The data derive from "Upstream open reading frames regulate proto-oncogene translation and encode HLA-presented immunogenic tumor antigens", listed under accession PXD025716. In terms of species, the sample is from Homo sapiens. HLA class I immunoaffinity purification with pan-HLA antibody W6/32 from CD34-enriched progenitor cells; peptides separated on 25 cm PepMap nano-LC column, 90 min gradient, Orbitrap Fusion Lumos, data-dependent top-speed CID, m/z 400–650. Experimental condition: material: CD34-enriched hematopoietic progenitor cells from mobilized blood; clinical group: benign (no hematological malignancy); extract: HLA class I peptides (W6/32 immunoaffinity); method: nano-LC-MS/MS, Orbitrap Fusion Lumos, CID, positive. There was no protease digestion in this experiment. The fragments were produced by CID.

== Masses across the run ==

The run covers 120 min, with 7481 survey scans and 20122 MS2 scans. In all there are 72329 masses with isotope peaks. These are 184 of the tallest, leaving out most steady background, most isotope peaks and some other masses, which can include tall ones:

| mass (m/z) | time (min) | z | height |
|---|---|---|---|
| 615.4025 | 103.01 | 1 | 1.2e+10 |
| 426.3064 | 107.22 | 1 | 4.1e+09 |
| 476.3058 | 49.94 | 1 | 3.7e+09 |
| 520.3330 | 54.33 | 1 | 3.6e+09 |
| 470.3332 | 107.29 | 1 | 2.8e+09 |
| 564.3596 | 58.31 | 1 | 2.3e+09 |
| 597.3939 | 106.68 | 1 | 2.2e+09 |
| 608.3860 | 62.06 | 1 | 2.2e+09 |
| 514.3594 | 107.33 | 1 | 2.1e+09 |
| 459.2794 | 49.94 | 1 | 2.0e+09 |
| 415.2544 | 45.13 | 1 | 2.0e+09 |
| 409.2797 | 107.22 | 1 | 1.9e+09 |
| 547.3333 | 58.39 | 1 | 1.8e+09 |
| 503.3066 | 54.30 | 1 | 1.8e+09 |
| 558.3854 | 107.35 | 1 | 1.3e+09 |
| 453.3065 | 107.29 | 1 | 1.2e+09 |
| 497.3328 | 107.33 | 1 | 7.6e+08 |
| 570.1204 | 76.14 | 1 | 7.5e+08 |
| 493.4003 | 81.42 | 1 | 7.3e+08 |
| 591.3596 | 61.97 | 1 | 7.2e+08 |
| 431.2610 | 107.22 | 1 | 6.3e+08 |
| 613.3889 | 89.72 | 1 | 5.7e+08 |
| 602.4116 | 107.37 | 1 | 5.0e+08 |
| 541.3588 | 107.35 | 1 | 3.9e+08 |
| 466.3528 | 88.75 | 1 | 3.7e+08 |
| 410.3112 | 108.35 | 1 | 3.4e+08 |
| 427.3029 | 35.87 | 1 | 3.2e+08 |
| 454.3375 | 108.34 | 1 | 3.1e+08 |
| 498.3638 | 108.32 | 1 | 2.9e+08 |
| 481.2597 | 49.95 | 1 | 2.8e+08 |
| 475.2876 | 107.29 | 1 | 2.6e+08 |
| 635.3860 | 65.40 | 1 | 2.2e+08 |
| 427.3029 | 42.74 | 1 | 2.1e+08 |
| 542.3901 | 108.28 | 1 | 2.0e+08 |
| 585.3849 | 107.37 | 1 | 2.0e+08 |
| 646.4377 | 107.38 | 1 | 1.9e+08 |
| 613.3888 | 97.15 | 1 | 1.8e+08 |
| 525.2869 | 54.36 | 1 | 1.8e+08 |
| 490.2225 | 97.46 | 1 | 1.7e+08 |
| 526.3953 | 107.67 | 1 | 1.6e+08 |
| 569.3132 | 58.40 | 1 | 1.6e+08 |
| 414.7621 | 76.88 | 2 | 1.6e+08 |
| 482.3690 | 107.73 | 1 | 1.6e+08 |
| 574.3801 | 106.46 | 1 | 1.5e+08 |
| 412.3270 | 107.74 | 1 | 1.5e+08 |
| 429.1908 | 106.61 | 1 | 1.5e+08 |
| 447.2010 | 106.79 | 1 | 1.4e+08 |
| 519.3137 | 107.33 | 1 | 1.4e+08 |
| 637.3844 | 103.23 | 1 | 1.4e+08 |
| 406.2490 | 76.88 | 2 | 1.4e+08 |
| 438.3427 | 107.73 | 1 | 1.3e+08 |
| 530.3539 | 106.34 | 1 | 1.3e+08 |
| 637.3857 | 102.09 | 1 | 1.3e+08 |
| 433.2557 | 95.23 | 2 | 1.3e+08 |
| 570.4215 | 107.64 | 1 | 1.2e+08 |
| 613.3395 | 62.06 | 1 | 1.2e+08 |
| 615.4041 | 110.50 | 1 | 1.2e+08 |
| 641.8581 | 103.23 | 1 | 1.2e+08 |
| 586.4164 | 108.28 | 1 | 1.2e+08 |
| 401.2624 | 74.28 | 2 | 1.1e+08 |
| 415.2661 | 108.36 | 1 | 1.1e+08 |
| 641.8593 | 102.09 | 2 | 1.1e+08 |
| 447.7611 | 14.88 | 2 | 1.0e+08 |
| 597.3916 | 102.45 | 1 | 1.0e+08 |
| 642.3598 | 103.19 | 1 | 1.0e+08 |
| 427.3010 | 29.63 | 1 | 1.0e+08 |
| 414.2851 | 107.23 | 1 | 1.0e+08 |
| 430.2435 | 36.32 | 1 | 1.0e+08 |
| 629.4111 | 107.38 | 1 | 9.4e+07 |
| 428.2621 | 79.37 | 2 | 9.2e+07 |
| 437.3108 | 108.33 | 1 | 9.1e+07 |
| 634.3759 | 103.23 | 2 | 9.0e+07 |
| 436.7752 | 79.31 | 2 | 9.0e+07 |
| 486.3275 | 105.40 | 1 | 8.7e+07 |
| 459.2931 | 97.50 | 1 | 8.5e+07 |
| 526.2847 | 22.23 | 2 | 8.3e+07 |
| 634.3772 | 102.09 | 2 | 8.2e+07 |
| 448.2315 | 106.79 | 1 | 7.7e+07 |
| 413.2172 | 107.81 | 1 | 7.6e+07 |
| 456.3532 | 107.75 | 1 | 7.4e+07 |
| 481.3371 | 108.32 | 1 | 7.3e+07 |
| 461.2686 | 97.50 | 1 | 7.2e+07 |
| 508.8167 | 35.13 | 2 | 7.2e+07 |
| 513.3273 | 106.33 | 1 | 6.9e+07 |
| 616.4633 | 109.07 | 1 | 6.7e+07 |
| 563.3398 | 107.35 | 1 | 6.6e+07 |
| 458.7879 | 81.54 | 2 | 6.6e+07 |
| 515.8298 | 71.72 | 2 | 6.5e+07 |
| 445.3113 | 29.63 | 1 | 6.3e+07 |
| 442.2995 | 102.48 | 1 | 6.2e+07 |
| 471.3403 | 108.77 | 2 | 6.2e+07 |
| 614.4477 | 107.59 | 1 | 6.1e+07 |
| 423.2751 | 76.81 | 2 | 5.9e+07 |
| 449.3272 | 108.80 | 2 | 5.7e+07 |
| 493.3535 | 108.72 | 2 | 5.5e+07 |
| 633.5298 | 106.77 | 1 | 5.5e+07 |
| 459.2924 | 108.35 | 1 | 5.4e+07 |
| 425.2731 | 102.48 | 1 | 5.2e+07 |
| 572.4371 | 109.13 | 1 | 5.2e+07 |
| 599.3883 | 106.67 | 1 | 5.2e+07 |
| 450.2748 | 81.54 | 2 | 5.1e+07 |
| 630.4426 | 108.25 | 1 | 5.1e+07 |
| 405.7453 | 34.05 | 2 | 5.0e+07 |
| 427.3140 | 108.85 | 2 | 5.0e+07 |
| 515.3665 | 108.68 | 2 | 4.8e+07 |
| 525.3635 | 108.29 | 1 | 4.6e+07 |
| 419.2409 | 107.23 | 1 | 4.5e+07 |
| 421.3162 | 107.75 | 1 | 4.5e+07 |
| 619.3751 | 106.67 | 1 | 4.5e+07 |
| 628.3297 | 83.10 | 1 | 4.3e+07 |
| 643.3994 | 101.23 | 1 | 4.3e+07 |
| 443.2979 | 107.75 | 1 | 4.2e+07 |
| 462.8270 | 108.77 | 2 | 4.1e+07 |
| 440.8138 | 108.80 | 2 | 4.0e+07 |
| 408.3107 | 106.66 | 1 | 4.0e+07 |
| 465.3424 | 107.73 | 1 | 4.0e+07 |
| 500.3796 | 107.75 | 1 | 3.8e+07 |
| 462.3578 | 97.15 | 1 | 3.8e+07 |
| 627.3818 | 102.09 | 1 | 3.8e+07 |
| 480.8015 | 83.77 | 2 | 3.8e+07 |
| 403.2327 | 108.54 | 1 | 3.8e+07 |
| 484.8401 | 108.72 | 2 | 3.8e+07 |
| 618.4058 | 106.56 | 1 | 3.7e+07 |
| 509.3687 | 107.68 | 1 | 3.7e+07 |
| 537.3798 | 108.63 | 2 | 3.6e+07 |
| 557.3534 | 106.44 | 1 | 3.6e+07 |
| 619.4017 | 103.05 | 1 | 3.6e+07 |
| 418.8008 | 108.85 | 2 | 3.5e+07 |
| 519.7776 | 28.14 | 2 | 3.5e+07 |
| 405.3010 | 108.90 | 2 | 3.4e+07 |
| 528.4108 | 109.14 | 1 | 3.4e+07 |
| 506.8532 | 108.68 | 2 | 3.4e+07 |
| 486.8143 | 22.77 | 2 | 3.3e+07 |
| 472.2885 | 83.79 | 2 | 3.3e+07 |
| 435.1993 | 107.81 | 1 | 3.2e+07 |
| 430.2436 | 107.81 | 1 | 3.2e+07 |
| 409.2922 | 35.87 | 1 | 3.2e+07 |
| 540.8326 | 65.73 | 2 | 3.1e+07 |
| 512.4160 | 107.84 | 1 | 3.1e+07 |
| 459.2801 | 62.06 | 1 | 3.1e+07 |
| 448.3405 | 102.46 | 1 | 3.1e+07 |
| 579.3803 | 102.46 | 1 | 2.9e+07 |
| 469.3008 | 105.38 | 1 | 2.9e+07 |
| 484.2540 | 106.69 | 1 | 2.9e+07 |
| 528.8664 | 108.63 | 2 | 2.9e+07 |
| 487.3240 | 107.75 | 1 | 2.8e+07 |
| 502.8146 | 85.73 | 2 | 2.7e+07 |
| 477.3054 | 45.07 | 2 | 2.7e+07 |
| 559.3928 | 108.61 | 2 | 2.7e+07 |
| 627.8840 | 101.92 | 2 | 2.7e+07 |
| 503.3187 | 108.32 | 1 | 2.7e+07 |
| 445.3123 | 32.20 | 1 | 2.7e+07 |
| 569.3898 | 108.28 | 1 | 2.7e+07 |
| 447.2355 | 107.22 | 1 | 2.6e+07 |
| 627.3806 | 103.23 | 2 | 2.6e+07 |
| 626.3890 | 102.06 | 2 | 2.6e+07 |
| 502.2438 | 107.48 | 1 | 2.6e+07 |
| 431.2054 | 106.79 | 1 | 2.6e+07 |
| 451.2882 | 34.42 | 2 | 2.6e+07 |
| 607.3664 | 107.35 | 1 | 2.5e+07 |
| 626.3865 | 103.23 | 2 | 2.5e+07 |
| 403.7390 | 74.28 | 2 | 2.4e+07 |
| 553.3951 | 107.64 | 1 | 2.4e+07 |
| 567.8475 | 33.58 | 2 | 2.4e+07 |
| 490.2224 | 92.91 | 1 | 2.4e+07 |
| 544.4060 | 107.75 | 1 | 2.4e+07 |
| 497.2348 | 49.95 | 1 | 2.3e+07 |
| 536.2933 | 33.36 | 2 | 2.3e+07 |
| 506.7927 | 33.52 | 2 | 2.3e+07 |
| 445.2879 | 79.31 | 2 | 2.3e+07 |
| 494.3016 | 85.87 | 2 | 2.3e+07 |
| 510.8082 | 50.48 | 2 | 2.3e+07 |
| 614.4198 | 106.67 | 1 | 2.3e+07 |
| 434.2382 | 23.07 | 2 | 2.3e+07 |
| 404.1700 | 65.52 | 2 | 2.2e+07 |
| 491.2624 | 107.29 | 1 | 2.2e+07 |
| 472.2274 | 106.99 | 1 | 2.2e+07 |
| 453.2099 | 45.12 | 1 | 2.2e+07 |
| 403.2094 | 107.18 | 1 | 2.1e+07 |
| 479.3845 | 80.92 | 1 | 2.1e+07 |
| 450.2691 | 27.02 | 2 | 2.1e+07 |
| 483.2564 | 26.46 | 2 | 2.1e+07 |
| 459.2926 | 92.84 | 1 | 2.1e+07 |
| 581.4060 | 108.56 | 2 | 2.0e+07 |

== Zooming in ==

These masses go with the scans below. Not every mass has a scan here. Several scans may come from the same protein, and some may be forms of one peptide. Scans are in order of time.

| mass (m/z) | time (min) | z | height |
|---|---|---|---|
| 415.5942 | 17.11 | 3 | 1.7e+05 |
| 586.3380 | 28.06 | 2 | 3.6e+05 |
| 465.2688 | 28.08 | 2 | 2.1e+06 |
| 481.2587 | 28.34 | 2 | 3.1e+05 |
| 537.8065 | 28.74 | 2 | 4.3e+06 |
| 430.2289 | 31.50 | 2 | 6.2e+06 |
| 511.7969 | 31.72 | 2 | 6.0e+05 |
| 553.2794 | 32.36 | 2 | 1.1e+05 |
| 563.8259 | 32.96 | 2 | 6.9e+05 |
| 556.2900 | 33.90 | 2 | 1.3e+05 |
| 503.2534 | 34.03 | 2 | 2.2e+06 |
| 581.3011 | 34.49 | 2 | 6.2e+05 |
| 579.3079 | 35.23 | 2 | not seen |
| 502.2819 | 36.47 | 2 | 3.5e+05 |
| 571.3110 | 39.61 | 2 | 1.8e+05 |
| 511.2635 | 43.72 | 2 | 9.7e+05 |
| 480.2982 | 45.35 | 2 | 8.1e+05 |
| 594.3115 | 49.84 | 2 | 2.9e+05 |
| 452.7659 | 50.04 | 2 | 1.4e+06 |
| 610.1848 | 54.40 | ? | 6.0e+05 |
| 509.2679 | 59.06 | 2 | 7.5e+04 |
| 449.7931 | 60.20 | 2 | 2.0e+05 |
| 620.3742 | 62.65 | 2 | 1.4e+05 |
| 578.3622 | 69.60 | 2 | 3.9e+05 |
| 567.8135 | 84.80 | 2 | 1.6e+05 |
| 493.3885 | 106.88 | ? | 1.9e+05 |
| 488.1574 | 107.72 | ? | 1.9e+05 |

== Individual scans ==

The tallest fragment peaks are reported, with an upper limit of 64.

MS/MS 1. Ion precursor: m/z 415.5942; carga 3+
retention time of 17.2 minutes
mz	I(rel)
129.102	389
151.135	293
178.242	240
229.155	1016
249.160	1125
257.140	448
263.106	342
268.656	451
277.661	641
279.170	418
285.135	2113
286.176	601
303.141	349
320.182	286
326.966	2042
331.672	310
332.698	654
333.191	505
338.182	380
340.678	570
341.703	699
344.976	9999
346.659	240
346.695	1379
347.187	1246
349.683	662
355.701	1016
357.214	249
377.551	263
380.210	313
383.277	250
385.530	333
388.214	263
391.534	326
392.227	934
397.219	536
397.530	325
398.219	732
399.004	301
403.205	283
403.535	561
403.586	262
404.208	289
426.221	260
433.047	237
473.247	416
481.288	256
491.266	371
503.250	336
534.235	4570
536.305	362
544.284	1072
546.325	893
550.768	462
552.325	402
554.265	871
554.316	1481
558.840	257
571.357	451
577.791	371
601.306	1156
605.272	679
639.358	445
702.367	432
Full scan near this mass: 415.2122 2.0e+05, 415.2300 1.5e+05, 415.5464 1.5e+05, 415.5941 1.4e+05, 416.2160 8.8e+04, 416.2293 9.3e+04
Peaks accounted for:
m/z 546.33: y5
m/z 383.28: b3 +RLL
m/z 571.36: b5 +ST
m/z 129.10: y1-H2O
Assignment: RLLSTKGTLQK, very likely, 90%

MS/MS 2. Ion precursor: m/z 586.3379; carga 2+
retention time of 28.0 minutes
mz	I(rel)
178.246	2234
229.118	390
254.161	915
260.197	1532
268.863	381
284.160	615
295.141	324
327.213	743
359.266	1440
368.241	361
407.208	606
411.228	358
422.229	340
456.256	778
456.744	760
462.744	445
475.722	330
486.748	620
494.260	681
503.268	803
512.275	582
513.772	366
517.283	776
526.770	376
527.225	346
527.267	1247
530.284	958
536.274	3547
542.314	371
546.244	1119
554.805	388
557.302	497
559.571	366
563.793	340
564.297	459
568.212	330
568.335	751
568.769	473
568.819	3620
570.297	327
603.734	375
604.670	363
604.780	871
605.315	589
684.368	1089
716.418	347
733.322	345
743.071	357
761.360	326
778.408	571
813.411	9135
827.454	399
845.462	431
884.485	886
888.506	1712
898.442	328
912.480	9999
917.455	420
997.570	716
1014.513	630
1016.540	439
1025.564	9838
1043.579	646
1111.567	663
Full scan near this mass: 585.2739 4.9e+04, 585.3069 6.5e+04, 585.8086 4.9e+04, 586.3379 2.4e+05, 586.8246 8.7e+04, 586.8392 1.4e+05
Peaks accounted for:
m/z 260.20: y2 +LK
m/z 359.27: y3 +V
m/z 716.42: y6 +EVE
m/z 845.46: y7 +E
m/z 327.21: b3 +AVR
m/z 456.26: b4 +E
m/z 684.37: b6 +EV
m/z 813.41: b7 +E
m/z 407.21: b7 2+
m/z 912.48: b8 +V
m/z 456.74: b8 2+
m/z 1025.56: b9 +L
m/z 827.45: y7-H2O
m/z 884.49: a8
m/z 997.57: a9
m/z 229.12: internal EV
Assignment: AVREEVEVLK, near certain, 99%

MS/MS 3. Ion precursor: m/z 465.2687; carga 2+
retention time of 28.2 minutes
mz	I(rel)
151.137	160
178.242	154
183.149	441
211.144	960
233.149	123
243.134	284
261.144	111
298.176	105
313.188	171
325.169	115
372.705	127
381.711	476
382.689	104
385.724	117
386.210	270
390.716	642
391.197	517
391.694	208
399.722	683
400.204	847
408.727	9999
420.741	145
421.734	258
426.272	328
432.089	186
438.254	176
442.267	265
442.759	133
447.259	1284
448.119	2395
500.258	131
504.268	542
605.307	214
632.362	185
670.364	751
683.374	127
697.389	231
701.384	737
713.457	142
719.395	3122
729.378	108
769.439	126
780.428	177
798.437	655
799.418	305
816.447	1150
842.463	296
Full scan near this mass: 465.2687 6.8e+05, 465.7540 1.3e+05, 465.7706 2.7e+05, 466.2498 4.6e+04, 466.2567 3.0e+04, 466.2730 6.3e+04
Peaks accounted for:
m/z 233.15: y2 +TL
m/z 504.27: y5 +PSS
m/z 632.36: y6 +K
m/z 719.40: y7 +S
m/z 816.45: y8 +P
m/z 408.73: y8 2+
m/z 211.14: b2 +LP
m/z 298.18: b3 +S
m/z 426.27: b4 +K
m/z 697.39: b7 +PSS
m/z 798.44: b8 +T
m/z 399.72: b8 2+
m/z 701.38: y7-H2O
m/z 799.42: y8-NH3
m/z 780.43: b8-H2O
m/z 390.72: b8-H2O 2+
m/z 183.15: a2
m/z 313.19: internal PSK
Assignment: LPSKPSSTL, near certain, 99%

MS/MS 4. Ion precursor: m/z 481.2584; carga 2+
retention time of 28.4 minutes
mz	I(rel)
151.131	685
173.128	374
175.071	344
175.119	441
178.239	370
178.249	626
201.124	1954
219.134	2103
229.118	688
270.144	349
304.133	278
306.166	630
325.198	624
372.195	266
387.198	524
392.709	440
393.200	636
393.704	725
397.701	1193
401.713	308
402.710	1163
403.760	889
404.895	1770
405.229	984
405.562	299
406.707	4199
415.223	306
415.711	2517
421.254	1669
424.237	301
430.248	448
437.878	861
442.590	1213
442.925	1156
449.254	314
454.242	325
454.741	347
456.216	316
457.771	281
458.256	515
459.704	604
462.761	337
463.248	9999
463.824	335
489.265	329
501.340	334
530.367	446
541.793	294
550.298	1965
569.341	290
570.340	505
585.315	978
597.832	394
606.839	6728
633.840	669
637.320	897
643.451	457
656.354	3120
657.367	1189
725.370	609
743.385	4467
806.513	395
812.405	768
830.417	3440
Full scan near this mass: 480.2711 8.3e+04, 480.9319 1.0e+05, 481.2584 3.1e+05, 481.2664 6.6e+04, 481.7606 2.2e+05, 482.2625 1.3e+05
Peaks accounted for:
m/z 219.13: y2 +SL
m/z 306.17: y3 +S
m/z 637.32: y6 +PYA
m/z 325.20: b3 +APR
m/z 585.32: b5 +PY
m/z 656.35: b6 +A
m/z 743.39: b7 +S
m/z 372.20: b7 2+
m/z 830.42: b8 +S
m/z 415.71: b8 2+
m/z 201.12: y2-H2O
m/z 405.23: b4-NH3
m/z 725.37: b7-H2O
m/z 812.41: b8-H2O
m/z 406.71: b8-H2O 2+
Assignment: APRPYASSL, near certain, 99%

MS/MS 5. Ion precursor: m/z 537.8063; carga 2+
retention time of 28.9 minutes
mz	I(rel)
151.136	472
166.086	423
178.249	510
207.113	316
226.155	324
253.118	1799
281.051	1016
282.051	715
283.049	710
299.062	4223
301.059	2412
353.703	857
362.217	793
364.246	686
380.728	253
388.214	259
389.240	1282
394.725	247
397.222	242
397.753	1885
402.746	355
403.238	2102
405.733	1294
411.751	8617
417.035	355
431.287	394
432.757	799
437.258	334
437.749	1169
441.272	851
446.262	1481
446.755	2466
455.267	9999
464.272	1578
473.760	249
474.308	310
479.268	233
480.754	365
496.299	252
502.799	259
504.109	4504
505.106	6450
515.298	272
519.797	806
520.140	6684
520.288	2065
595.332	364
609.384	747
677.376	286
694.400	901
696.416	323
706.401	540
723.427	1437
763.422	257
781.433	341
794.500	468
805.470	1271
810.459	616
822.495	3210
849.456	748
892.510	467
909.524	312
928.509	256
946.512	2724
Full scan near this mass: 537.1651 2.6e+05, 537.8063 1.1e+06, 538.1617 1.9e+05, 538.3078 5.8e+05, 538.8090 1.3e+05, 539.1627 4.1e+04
Peaks accounted for:
m/z 166.09: y1 +F
m/z 253.12: y2 +S
m/z 849.46: y7
m/z 946.51: y8 +P
m/z 473.76: y8 2+
m/z 226.16: b2 +KP
m/z 496.30: b4 +RN
m/z 609.38: b5 +L
m/z 723.43: b6 +N
m/z 362.22: b6 2+
m/z 822.50: b7 +V
m/z 411.75: b7 2+
m/z 909.52: b8 +S
m/z 455.27: b8 2+
m/z 928.51: y8-H2O
m/z 364.25: b3-H2O
m/z 479.27: b4-NH3
m/z 706.40: b6-NH3
m/z 353.70: b6-NH3 2+
m/z 805.47: b7-NH3
m/z 402.75: b7-H2O 2+
m/z 403.24: b7-NH3 2+
m/z 446.26: b8-H2O 2+
m/z 446.76: b8-NH3 2+
m/z 794.50: a7
m/z 595.33: internal PRNLN
m/z 694.40: internal PRNLNV
Assignment: KPRNLNVSF, near certain, 99%

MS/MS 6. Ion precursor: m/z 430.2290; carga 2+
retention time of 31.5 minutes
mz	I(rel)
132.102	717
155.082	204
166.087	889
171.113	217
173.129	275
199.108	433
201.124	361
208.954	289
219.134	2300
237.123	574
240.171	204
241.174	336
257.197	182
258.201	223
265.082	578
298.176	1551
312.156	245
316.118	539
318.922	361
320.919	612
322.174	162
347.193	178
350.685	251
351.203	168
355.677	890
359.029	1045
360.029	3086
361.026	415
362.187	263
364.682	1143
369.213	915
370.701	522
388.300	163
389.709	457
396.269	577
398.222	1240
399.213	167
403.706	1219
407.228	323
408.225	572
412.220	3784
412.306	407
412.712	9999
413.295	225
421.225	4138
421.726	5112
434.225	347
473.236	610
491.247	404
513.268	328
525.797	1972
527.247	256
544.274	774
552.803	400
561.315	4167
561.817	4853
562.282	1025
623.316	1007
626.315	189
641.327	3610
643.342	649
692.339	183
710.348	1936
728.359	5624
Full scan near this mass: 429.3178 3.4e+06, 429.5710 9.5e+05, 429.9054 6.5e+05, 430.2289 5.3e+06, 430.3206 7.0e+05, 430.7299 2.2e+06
Peaks accounted for:
m/z 132.10: y1 +L
m/z 219.13: y2 +S
m/z 347.19: y3 +Q
m/z 434.23: y4 +S
m/z 491.25: y5 +G
m/z 562.28: y6 +A
m/z 199.11: b2 +TP
m/z 298.18: b3 +V
m/z 369.21: b4 +A
m/z 513.27: b6 +GS
m/z 641.33: b7 +Q
m/z 728.36: b8 +S
m/z 201.12: y2-H2O
m/z 473.24: y5-H2O
m/z 544.27: y6-H2O
m/z 643.34: y7-H2O
m/z 351.20: b4-H2O
m/z 408.23: b5-H2O
m/z 623.32: b7-H2O
m/z 710.35: b8-H2O
m/z 171.11: a2
m/z 421.23: parent-H2O 2+
m/z 412.22: internal PVAGS
Assignment: TPVAGSQSL, near certain, 99%

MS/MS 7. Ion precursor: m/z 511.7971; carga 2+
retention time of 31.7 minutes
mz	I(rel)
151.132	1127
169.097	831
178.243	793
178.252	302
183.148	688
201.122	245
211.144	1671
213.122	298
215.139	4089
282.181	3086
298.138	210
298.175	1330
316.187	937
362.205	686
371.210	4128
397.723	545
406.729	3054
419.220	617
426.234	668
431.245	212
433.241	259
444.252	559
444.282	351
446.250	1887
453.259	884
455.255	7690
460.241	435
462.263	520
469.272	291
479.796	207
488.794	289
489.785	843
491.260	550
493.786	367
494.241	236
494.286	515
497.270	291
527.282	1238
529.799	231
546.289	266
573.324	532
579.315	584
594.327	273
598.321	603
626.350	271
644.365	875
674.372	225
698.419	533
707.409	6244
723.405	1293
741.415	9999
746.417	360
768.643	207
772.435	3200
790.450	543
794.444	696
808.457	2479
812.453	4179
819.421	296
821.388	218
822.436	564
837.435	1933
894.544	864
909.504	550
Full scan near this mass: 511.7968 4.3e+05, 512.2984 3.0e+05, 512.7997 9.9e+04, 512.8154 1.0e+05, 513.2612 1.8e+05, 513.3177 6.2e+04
Peaks accounted for:
m/z 215.14: y2 +PV
m/z 316.19: y3 +T
m/z 444.28: y4 +K
m/z 573.32: y5 +E
m/z 644.37: y6 +A
m/z 741.42: y7 +P
m/z 371.21: y7 2+
m/z 812.45: y8 +A
m/z 406.73: y8 2+
m/z 909.50: y9 +P
m/z 455.26: y9 2+
m/z 211.14: b2 +IP
m/z 282.18: b3 +A
m/z 579.32: b6 +PAE
m/z 707.41: b7 +K
m/z 808.46: b8 +T
m/z 453.26: b9 2+ +P
m/z 298.18: y3-H2O
m/z 626.35: y6-H2O
m/z 723.41: y7-H2O
m/z 362.21: y7-H2O 2+
m/z 794.44: y8-H2O
m/z 397.72: y8-H2O 2+
m/z 446.25: y9-H2O 2+
m/z 790.45: b8-H2O
m/z 444.25: b9-H2O 2+
m/z 183.15: a2
m/z 169.10: internal PA
m/z 298.14: internal PAE
m/z 426.23: internal PAEK
m/z 527.28: internal PAEKT
m/z 594.33: internal PAPAEK
Assignment: IPAPAEKTPV, near certain, 99%

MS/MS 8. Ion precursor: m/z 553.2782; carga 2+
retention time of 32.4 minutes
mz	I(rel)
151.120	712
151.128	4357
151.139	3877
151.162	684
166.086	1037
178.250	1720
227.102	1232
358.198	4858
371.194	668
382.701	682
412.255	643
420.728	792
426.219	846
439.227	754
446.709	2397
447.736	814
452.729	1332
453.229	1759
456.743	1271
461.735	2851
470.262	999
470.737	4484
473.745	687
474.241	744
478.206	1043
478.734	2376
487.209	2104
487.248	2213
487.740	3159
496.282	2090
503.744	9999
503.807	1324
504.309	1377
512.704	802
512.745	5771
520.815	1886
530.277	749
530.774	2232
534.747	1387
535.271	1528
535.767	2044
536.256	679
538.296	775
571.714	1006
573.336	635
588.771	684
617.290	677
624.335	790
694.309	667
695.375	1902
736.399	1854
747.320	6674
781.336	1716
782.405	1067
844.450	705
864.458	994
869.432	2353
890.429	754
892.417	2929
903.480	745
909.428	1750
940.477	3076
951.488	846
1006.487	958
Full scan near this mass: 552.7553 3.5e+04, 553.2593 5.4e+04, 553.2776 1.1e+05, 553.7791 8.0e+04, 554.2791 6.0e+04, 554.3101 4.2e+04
Peaks accounted for:
m/z 166.09: y1 +F
m/z 694.31: y7
m/z 781.34: y8 +S
m/z 909.43: y9 +K
m/z 1006.49: y10 +P
m/z 503.74: y10 2+
m/z 412.26: b4
m/z 624.34: b6 +PD
m/z 695.38: b7 +A
m/z 782.41: b8 +S
m/z 869.43: b9 +S
m/z 940.48: b10 +A
m/z 470.74: b10 2+
m/z 892.42: y9-NH3
m/z 446.71: y9-NH3 2+
m/z 382.70: b8-H2O 2+
m/z 426.22: b9-H2O 2+
m/z 461.74: b10-H2O 2+
Assignment: VPKSPDASSAF, near certain, 99%

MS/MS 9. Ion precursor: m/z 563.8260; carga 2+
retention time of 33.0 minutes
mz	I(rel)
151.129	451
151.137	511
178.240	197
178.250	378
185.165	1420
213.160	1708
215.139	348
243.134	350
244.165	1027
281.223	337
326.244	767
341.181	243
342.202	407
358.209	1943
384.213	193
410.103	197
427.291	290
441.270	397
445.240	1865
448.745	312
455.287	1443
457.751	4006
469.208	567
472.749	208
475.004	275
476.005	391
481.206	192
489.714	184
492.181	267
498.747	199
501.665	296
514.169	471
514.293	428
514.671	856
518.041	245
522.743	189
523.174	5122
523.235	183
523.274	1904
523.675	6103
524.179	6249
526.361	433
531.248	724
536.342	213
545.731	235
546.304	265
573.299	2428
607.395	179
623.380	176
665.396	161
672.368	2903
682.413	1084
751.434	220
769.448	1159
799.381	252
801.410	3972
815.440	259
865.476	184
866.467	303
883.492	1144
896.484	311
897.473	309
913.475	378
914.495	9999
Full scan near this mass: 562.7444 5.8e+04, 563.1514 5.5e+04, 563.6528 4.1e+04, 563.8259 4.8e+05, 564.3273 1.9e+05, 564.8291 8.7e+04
Peaks accounted for:
m/z 244.17: y2 +PK
m/z 358.21: y3 +N
m/z 445.24: y4 +S
m/z 573.30: y5 +Q
m/z 672.37: y6 +V
m/z 801.41: y7 +E
m/z 914.50: y8 +L
m/z 457.75: y8 2+
m/z 514.29: y9 2+ +I
m/z 213.16: b2 +VI
m/z 326.24: b3 +L
m/z 455.29: b4 +E
m/z 682.41: b6 +VQ
m/z 769.45: b7 +S
m/z 883.49: b8 +N
m/z 341.18: y3-NH3
m/z 896.48: y8-H2O
m/z 897.47: y8-NH3
m/z 448.75: y8-H2O 2+
m/z 536.34: b5-H2O
m/z 751.43: b7-H2O
m/z 865.48: b8-H2O
m/z 866.47: b8-NH3
m/z 185.17: a2
m/z 427.29: a4
m/z 215.14: internal LE-CO
m/z 243.13: internal LE
m/z 342.20: internal LEV
Assignment: VILEVQSNPK, near certain, 99%

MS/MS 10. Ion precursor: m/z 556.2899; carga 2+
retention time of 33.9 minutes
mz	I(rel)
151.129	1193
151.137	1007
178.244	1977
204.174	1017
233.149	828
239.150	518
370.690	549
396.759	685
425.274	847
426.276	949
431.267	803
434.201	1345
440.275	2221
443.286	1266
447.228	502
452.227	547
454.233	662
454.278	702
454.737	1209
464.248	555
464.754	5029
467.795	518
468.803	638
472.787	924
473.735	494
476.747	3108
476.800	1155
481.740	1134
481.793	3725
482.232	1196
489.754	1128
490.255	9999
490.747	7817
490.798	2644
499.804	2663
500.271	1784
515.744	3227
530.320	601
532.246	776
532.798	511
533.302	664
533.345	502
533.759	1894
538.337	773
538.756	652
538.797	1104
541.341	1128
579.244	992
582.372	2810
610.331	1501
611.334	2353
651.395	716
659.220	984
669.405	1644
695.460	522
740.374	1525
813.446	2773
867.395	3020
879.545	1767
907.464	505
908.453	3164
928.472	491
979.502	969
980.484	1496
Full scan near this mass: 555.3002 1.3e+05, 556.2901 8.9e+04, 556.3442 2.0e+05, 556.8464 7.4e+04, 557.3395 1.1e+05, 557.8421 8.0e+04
Peaks accounted for:
m/z 813.45: y7
m/z 464.25: y8 2+ +N
m/z 867.40: b8
m/z 434.20: b8 2+
m/z 980.48: b9 +I
m/z 490.75: b9 2+
m/z 481.74: b9-H2O 2+
m/z 482.23: b9-NH3 2+
Assignment: SPNPDREAIL, very likely, 90%

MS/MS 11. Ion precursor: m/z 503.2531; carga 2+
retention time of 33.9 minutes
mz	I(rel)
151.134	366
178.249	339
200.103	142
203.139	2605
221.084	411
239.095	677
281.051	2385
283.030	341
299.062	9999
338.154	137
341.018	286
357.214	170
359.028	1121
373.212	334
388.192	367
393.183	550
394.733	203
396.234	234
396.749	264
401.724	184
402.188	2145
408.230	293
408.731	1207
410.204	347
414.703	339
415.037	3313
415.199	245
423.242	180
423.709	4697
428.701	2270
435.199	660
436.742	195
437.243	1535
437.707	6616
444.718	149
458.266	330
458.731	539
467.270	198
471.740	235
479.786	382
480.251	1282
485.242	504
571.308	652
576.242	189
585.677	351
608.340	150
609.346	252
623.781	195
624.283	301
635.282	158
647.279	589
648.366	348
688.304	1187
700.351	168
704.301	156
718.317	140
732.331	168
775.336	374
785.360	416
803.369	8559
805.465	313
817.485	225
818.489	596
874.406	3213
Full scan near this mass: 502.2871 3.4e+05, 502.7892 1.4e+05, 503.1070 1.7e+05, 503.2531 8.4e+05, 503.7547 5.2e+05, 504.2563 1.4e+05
Peaks accounted for:
m/z 203.14: y2 +AL
m/z 571.31: y6
m/z 700.35: y7 +E
m/z 435.20: b4
m/z 647.28: b6 +PD
m/z 704.30: b7 +G
m/z 803.37: b8 +V
m/z 402.19: b8 2+
m/z 874.41: b9 +A
m/z 437.71: b9 2+
m/z 410.20: y8-H2O 2+
m/z 458.73: y9-H2O 2+
m/z 785.36: b8-H2O
m/z 393.18: b8-H2O 2+
m/z 428.70: b9-H2O 2+
m/z 576.24: internal PHEPD
Assignment: APHEPDGVAL, near certain, 99%

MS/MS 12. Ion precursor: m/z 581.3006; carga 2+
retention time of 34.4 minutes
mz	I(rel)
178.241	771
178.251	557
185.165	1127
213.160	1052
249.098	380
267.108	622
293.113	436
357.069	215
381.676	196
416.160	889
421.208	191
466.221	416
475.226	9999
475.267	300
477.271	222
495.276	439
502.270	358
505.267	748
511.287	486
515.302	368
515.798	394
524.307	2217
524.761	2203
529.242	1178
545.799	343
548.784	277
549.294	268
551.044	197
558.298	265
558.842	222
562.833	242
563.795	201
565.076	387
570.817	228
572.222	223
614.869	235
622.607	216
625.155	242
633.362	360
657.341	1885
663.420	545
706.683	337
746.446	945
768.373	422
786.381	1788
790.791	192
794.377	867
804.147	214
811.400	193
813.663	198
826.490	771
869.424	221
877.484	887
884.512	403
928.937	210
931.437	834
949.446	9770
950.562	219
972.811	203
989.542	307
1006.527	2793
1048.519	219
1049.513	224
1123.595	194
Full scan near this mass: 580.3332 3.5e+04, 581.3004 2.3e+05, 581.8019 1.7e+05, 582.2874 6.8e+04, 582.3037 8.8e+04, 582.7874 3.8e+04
Peaks accounted for:
m/z 416.16: y3 +MEH
m/z 529.24: y4 +I
m/z 657.34: y5 +K
m/z 786.38: y6 +E
m/z 949.45: y7 +Y
m/z 475.23: y7 2+
m/z 1048.52: y8 +V
m/z 524.76: y8 2+
m/z 213.16: b2 +IV
m/z 505.27: b4 +YE
m/z 633.36: b5 +K
m/z 746.45: b6 +I
m/z 877.48: b7 +M
m/z 1006.53: b8 +E
m/z 267.11: y2-H2O
m/z 768.37: y6-H2O
m/z 931.44: y7-H2O
m/z 466.22: y7-H2O 2+
m/z 185.17: a2
m/z 477.27: a4
m/z 293.11: internal YE
m/z 421.21: internal YEK
m/z 502.27: internal EKIM
Assignment: IVYEKIMEH, near certain, 99%

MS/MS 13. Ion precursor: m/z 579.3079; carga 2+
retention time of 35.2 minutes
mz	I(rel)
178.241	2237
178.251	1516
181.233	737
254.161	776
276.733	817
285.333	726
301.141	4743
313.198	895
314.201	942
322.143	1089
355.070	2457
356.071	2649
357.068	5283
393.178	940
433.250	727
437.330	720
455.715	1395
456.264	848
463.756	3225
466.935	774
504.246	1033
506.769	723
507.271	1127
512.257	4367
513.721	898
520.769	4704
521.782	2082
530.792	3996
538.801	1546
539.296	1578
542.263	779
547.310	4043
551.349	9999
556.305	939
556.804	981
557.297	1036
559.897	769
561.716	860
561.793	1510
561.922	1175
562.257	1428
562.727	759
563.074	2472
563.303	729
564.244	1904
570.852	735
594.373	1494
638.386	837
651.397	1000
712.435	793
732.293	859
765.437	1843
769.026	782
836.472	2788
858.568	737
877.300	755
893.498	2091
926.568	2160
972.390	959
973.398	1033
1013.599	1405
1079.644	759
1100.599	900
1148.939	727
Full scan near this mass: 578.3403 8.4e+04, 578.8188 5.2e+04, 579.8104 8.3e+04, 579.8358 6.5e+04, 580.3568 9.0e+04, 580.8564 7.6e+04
Peaks accounted for:
m/z 322.14: y3 +GM(ox)V
m/z 393.18: y4 +A
m/z 564.24: y6 +GN
m/z 594.37: b5
m/z 651.40: b6 +G
m/z 765.44: b7 +N
m/z 836.47: b8 +A
m/z 893.50: b9 +G
m/z 520.77: b10 2+ +M(ox)
m/z 512.26: b10-NH3 2+
m/z 547.31: parent-CH4SO 2+
Assignment: LPRNIGNAGM(ox)V, near certain, 99%

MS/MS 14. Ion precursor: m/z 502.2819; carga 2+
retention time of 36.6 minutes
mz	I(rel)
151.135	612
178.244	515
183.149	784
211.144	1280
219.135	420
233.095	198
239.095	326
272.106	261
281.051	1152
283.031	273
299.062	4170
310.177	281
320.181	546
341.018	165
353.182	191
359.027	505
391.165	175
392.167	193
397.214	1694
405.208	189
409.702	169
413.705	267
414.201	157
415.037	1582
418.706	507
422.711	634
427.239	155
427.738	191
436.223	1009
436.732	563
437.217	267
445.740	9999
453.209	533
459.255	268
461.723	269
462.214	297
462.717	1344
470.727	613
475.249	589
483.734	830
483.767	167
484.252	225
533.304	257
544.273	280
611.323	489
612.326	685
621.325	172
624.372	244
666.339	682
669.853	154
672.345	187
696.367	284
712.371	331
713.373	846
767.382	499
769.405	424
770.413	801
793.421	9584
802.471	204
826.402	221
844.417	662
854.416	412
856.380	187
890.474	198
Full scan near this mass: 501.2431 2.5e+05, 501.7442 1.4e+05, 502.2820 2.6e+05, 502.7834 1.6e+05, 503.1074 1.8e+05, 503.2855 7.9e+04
Peaks accounted for:
m/z 219.14: y2 +SL
m/z 533.30: y5 +SRA
m/z 696.37: y6 +Y
m/z 793.42: y7 +P
m/z 397.21: y7 2+
m/z 890.47: y8 +P
m/z 445.74: y8 2+
m/z 211.14: b2 +IP
m/z 436.73: b8 2+
m/z 183.15: a2
m/z 672.35: internal PPYSRA
Assignment: IPPYSRASL, near certain, 99%

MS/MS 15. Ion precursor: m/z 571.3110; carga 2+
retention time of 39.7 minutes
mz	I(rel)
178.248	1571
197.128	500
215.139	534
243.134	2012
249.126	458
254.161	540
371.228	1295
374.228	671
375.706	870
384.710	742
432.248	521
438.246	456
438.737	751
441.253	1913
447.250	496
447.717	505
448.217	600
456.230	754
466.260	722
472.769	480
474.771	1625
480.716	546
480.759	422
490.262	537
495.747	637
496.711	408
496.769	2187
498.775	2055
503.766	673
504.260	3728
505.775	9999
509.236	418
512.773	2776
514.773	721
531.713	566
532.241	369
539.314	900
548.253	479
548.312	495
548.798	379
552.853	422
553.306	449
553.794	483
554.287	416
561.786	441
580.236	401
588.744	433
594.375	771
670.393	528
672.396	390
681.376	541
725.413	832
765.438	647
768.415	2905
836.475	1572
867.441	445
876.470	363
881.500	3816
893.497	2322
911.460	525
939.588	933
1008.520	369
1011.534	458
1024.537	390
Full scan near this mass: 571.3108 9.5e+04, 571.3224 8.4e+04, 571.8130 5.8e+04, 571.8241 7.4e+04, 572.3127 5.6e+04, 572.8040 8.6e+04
Against scan 13, the neutral mass is about 15.99 Da lighter. Shared peaks include that scan's b5, b7, b8 and b9. Shifted by that mass, divided by the ion's charge: that scan's b10 2+ to 512.77, y6 to 548.25.
Peaks accounted for:
m/z 249.13: y2 +MV
m/z 548.25: y6
m/z 514.77: y10 2+
m/z 594.38: b5
m/z 765.44: b7 +GN
m/z 836.48: b8 +A
m/z 893.50: b9 +G
m/z 447.25: b9 2+
m/z 1024.54: b10 +M
m/z 512.77: b10 2+
m/z 876.47: b9-NH3
m/z 438.25: b9-H2O 2+
m/z 438.74: b9-NH3 2+
m/z 503.77: b10-H2O 2+
m/z 504.26: b10-NH3 2+
Assignment: LPRNIGNAGMV, near certain, 99%

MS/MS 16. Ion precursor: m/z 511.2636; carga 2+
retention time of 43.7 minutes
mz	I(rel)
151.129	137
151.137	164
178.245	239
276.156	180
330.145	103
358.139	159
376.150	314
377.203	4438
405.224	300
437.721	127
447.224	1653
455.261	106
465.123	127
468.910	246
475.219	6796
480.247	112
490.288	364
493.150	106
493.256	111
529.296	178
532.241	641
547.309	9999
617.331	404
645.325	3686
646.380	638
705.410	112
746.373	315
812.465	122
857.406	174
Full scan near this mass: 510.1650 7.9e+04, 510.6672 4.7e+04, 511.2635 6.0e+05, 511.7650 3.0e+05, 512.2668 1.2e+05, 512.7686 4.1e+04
Peaks accounted for:
m/z 276.16: y2 +EK
m/z 377.20: y3 +T
m/z 490.29: y4 +I
m/z 547.31: y5 +G
m/z 646.38: y6 +V
m/z 405.22: y7 2+ +Y
m/z 376.15: b3 +(pyro)-QTY
m/z 475.22: b4 +V
m/z 532.24: b5 +G
m/z 645.33: b6 +I
m/z 746.37: b7 +T
m/z 529.30: y5-H2O
m/z 358.14: b3-H2O
m/z 857.41: b8-H2O
m/z 447.22: a4
m/z 617.33: a6
Assignment: (pyro)-QTYVGITEK, near certain, 99%

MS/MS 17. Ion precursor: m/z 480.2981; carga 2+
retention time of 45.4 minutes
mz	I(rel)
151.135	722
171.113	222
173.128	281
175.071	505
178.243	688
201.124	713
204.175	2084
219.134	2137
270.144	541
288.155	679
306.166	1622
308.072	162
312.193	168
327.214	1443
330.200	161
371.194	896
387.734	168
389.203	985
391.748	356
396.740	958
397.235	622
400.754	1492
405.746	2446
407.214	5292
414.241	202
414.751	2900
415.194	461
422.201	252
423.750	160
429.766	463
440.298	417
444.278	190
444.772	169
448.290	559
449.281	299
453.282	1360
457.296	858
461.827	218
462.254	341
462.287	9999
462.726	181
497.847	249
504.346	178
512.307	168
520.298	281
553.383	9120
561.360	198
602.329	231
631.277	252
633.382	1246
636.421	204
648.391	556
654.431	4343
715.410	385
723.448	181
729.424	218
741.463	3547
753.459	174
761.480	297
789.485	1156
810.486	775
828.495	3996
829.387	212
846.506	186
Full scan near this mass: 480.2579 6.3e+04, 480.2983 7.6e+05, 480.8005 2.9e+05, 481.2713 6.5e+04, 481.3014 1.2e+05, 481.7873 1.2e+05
Peaks accounted for:
m/z 219.13: y2 +SL
m/z 306.17: y3 +S
m/z 407.21: y4 +T
m/z 520.30: y5 +I
m/z 633.38: y6 +L
m/z 789.49: y7 +R
m/z 171.11: b2 +AV
m/z 327.21: b3 +R
m/z 440.30: b4 +L
m/z 553.38: b5 +I
m/z 654.43: b6 +T
m/z 741.46: b7 +S
m/z 828.50: b8 +S
m/z 414.75: b8 2+
m/z 201.12: y2-H2O
m/z 288.16: y3-H2O
m/z 389.20: y4-H2O
m/z 636.42: b6-H2O
m/z 723.45: b7-H2O
m/z 810.49: b8-H2O
m/z 405.75: b8-H2O 2+
m/z 175.07: internal SS
Assignment: AVRLITSSL, near certain, 99%

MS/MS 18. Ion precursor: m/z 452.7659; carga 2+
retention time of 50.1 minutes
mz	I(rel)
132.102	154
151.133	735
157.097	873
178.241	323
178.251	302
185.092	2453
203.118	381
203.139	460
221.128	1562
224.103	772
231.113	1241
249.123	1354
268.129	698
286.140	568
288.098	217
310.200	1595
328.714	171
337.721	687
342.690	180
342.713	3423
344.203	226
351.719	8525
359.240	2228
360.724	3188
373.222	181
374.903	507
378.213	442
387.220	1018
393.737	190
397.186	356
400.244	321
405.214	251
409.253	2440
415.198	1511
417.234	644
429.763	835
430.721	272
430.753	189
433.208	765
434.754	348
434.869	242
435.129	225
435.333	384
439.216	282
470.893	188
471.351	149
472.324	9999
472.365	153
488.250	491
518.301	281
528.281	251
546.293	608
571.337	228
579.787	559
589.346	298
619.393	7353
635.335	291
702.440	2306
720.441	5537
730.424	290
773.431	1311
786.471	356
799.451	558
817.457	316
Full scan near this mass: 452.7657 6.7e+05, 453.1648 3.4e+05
Peaks accounted for:
m/z 132.10: y1 +L
m/z 203.14: y2 +A
m/z 359.24: y3 +R
m/z 472.32: y4 +L
m/z 619.39: y5 +F
m/z 310.20: y5 2+
m/z 720.44: y6 +T
m/z 360.72: y6 2+
m/z 409.25: y7 2+ +P
m/z 185.09: b2 +SP
m/z 286.14: b3 +T
m/z 433.21: b4 +F
m/z 546.29: b5 +L
m/z 773.43: b7 +RA
m/z 387.22: b7 2+
m/z 351.72: y6-H2O 2+
m/z 400.24: y7-H2O 2+
m/z 268.13: b3-H2O
m/z 415.20: b4-H2O
m/z 528.28: b5-H2O
m/z 378.21: b7-H2O 2+
m/z 157.10: a2
m/z 405.21: a4
m/z 518.30: a5
m/z 221.13: internal TF-CO
m/z 231.11: internal TF-H2O
m/z 249.12: internal TF
Assignment: SPTFLRAL, near certain, 99%

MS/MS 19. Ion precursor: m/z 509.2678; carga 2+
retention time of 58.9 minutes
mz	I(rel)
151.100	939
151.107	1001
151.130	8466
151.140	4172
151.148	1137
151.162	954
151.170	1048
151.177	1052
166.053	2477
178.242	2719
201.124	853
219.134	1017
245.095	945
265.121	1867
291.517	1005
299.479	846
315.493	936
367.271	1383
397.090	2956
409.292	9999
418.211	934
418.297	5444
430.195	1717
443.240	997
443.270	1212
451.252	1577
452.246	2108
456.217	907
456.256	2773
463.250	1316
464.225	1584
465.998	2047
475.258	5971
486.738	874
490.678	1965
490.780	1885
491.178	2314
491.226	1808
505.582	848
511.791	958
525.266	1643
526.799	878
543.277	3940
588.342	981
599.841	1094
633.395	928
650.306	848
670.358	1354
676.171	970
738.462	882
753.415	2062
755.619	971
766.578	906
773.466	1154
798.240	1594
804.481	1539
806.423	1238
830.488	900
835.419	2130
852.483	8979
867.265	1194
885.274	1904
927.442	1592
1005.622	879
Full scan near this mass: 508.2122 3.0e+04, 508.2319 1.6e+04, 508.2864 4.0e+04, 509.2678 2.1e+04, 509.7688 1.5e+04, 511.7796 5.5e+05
Peaks accounted for:
m/z 166.05: y1 +M(ox)
m/z 265.12: y2 +V
m/z 475.26: y4 +PL
m/z 588.34: y5 +L
m/z 430.20: b5
m/z 543.28: b6 +L
m/z 753.42: b8 +PL
m/z 852.48: b9 +V
m/z 201.12: y2-CH4SO
m/z 525.27: b6-H2O
Assignment: SPTGSLPLVM(ox), very likely, 90%

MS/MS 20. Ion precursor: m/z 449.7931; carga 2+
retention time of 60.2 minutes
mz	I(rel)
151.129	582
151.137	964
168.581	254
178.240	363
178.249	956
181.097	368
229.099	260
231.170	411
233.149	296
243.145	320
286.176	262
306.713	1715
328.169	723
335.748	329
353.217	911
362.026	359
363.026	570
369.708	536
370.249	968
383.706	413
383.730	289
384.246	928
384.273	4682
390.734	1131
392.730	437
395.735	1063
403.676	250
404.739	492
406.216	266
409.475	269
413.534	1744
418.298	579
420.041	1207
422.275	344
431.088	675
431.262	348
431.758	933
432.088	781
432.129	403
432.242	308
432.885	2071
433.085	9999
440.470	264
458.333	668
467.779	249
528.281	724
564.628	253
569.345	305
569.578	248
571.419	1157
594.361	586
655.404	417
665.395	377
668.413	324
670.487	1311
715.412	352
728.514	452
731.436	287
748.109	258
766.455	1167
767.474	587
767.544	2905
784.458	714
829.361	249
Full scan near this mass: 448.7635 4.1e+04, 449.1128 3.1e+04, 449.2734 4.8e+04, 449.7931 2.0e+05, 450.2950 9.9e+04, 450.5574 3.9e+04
Peaks accounted for:
m/z 231.17: y2 +VL
m/z 458.33: y4 +KV
m/z 571.42: y5 +L
m/z 670.49: y6 +V
m/z 335.75: y6 2+
m/z 767.54: y7 +P
m/z 384.27: y7 2+
m/z 229.10: b2 +MP
m/z 328.17: b3 +V
m/z 569.35: b5 +LK
m/z 668.41: b6 +V
m/z 767.47: b7 +V
m/z 384.25: b7 2+
Assignment: MPVLKVVL, near certain, 99%

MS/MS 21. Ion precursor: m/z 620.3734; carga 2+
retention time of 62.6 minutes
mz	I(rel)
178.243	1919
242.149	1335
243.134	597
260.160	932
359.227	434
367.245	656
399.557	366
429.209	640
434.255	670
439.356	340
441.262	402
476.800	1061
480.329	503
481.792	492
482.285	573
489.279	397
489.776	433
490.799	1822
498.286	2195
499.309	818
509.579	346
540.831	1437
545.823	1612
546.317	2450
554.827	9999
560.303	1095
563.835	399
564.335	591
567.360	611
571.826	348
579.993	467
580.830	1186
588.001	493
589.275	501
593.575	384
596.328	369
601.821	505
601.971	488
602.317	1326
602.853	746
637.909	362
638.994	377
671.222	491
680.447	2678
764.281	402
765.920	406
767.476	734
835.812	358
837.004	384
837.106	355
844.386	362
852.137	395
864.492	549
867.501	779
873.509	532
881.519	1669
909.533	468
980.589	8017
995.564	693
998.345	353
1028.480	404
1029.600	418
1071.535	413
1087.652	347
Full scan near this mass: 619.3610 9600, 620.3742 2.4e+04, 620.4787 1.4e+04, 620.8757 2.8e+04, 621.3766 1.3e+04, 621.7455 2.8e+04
Peaks accounted for:
m/z 260.16: y2 +QL
m/z 359.23: y3 +V
m/z 560.30: y5 +SN
m/z 873.51: y8 +ISI
m/z 1029.60: y9 +R
m/z 563.84: y10 2+ +P
m/z 367.25: b3 +IPR
m/z 480.33: b4 +I
m/z 567.36: b5 +S
m/z 680.45: b6 +I
m/z 767.48: b7 +S
m/z 881.52: b8 +N
m/z 441.26: b8 2+
m/z 980.59: b9 +V
m/z 490.80: b9 2+
m/z 554.83: b10 2+ +Q
m/z 242.15: y2-H2O
m/z 243.13: y2-NH3
m/z 864.49: b8-NH3
m/z 481.79: b9-H2O 2+
m/z 482.29: b9-NH3 2+
m/z 545.82: b10-H2O 2+
m/z 546.32: b10-NH3 2+
m/z 429.21: internal SNVQ
Assignment: IPRISISNVQL, near certain, 99%

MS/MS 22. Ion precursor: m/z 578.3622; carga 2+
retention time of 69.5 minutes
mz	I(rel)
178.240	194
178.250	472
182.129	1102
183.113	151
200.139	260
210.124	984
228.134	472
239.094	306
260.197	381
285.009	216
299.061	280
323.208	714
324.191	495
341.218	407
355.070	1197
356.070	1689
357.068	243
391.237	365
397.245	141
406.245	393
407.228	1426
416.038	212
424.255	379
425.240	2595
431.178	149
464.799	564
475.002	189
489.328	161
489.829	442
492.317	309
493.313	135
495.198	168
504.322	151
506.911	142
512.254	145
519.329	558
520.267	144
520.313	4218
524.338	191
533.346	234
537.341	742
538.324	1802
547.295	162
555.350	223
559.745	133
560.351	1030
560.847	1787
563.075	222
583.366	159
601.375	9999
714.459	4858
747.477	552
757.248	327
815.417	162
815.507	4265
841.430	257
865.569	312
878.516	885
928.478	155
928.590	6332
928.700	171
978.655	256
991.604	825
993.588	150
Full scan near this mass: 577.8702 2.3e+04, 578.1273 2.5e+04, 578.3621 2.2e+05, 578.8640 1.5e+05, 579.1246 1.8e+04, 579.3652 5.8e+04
Peaks accounted for:
m/z 260.20: y2 +LK
m/z 391.24: y3 +M
m/z 504.32: y4 +L
m/z 601.38: y5 +P
m/z 714.46: y6 +L
m/z 815.51: y7 +T
m/z 928.59: y8 +L
m/z 464.80: y8 2+
m/z 228.13: b2 +QV
m/z 341.22: b3 +L
m/z 555.35: b5 +TL
m/z 210.12: b2-H2O
m/z 323.21: b3-H2O
m/z 324.19: b3-NH3
m/z 424.26: b4-H2O
m/z 425.24: b4-NH3
m/z 537.34: b5-H2O
m/z 538.32: b5-NH3
m/z 747.48: b7-H2O
m/z 878.52: b8-H2O
m/z 991.60: b9-H2O
m/z 200.14: a2
Assignment: QVLTLPLMLK, near certain, 99%

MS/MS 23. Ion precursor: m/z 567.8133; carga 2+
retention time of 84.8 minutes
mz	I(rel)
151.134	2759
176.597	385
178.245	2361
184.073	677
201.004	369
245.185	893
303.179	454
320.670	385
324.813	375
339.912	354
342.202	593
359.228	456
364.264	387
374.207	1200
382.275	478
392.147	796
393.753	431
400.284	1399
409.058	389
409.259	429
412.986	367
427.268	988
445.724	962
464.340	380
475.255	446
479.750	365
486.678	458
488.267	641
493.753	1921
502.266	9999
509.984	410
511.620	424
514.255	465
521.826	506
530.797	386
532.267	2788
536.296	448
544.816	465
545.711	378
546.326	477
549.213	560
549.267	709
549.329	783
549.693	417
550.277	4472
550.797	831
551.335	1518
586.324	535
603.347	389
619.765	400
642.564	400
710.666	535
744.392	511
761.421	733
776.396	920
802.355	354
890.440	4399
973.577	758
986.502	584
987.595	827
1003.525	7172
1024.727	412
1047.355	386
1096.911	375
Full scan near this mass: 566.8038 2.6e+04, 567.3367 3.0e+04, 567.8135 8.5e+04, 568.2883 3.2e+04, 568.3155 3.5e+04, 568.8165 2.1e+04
Peaks accounted for:
m/z 245.19: y2 +LL
m/z 359.23: y3 +N
m/z 603.35: y5 +PF
m/z 761.42: y7 +TG
m/z 374.21: b3 +IPY
m/z 475.26: b4 +T
m/z 776.40: b7 +GPF
m/z 890.44: b8 +N
m/z 1003.53: b9 +L
m/z 342.20: y3-NH3
m/z 586.32: y5-NH3
m/z 744.39: y7-NH3
m/z 986.50: b9-NH3
Assignment: IPYTGPFNLL, near certain, 99%

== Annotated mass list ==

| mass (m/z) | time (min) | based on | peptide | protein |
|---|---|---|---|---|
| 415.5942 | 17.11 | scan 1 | RLLSTKGTLQK | PLXND1 |
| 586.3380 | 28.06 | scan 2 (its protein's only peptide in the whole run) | AVREEVEVLK | TSC22D1 (or a close relative) (rests on one peptide) |
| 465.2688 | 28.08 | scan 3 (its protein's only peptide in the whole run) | LPSKPSSTL | PACSIN2 (rests on one peptide) |
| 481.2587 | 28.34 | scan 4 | APRPYASSL | RNF31 |
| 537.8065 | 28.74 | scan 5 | KPRNLNVSF | PLXND1 |
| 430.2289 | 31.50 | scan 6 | TPVAGSQSL | SRRM2 |
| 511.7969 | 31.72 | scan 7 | IPAPAEKTPV | H1-3 |
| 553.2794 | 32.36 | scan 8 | VPKSPDASSAF | GLE1 |
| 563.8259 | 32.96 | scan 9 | VILEVQSNPK | CPSF3 |
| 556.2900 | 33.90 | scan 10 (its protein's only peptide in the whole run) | SPNPDREAIL | TTC21B (rests on one peptide) |
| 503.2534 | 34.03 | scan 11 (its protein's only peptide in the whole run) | APHEPDGVAL | DYNC1I2 (or a close relative) (rests on one peptide) |
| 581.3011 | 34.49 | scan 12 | IVYEKIMEH | SNRNP200 |
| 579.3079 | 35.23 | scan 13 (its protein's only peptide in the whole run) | LPRNIGNAGM(ox)V | IRAG2 (rests on one peptide) |
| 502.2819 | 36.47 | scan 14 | IPPYSRASL | KCNAB2 |
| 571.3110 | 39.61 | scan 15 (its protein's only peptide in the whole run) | LPRNIGNAGMV | IRAG2 (rests on one peptide) |
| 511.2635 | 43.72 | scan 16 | (pyro)-QTYVGITEK | SNRNP200 |
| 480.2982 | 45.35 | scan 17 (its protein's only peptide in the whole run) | AVRLITSSL | CLPX (rests on one peptide) |
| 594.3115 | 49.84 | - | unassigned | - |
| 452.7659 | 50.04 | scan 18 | SPTFLRAL | EIF4G3 |
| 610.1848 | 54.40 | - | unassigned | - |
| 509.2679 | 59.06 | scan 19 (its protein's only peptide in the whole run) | SPTGSLPLVM(ox) | ATF7 (rests on one peptide) |
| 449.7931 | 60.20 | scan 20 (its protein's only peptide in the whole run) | MPVLKVVL | SEC31A (rests on one peptide) |
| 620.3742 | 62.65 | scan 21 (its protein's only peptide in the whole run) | IPRISISNVQL | IPO13 (rests on one peptide) |
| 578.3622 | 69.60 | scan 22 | QVLTLPLMLK | CPNE1 |
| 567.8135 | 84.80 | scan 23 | IPYTGPFNLL | CPSF3 |
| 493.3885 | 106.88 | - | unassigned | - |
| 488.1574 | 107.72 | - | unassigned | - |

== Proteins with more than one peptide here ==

- Scans 1 and 5: 2 peptides of Plexin-D1 (PLXND1, Q9Y4D7). These scans cover residues 1554-1562 and 1706-1716 of its 1925 residues.
- Scans 9 and 23: 2 peptides of Cleavage and polyadenylation specificity factor subunit 3 (CPSF3, Q9UKF6). These scans cover residues 517-526 and 583-592 of its 684 residues.
- Scans 12 and 16: 2 peptides of U5 small nuclear ribonucleoprotein 200 kDa helicase (SNRNP200, O75643). These scans cover residues 687-695 and 707-715 of its 2136 residues.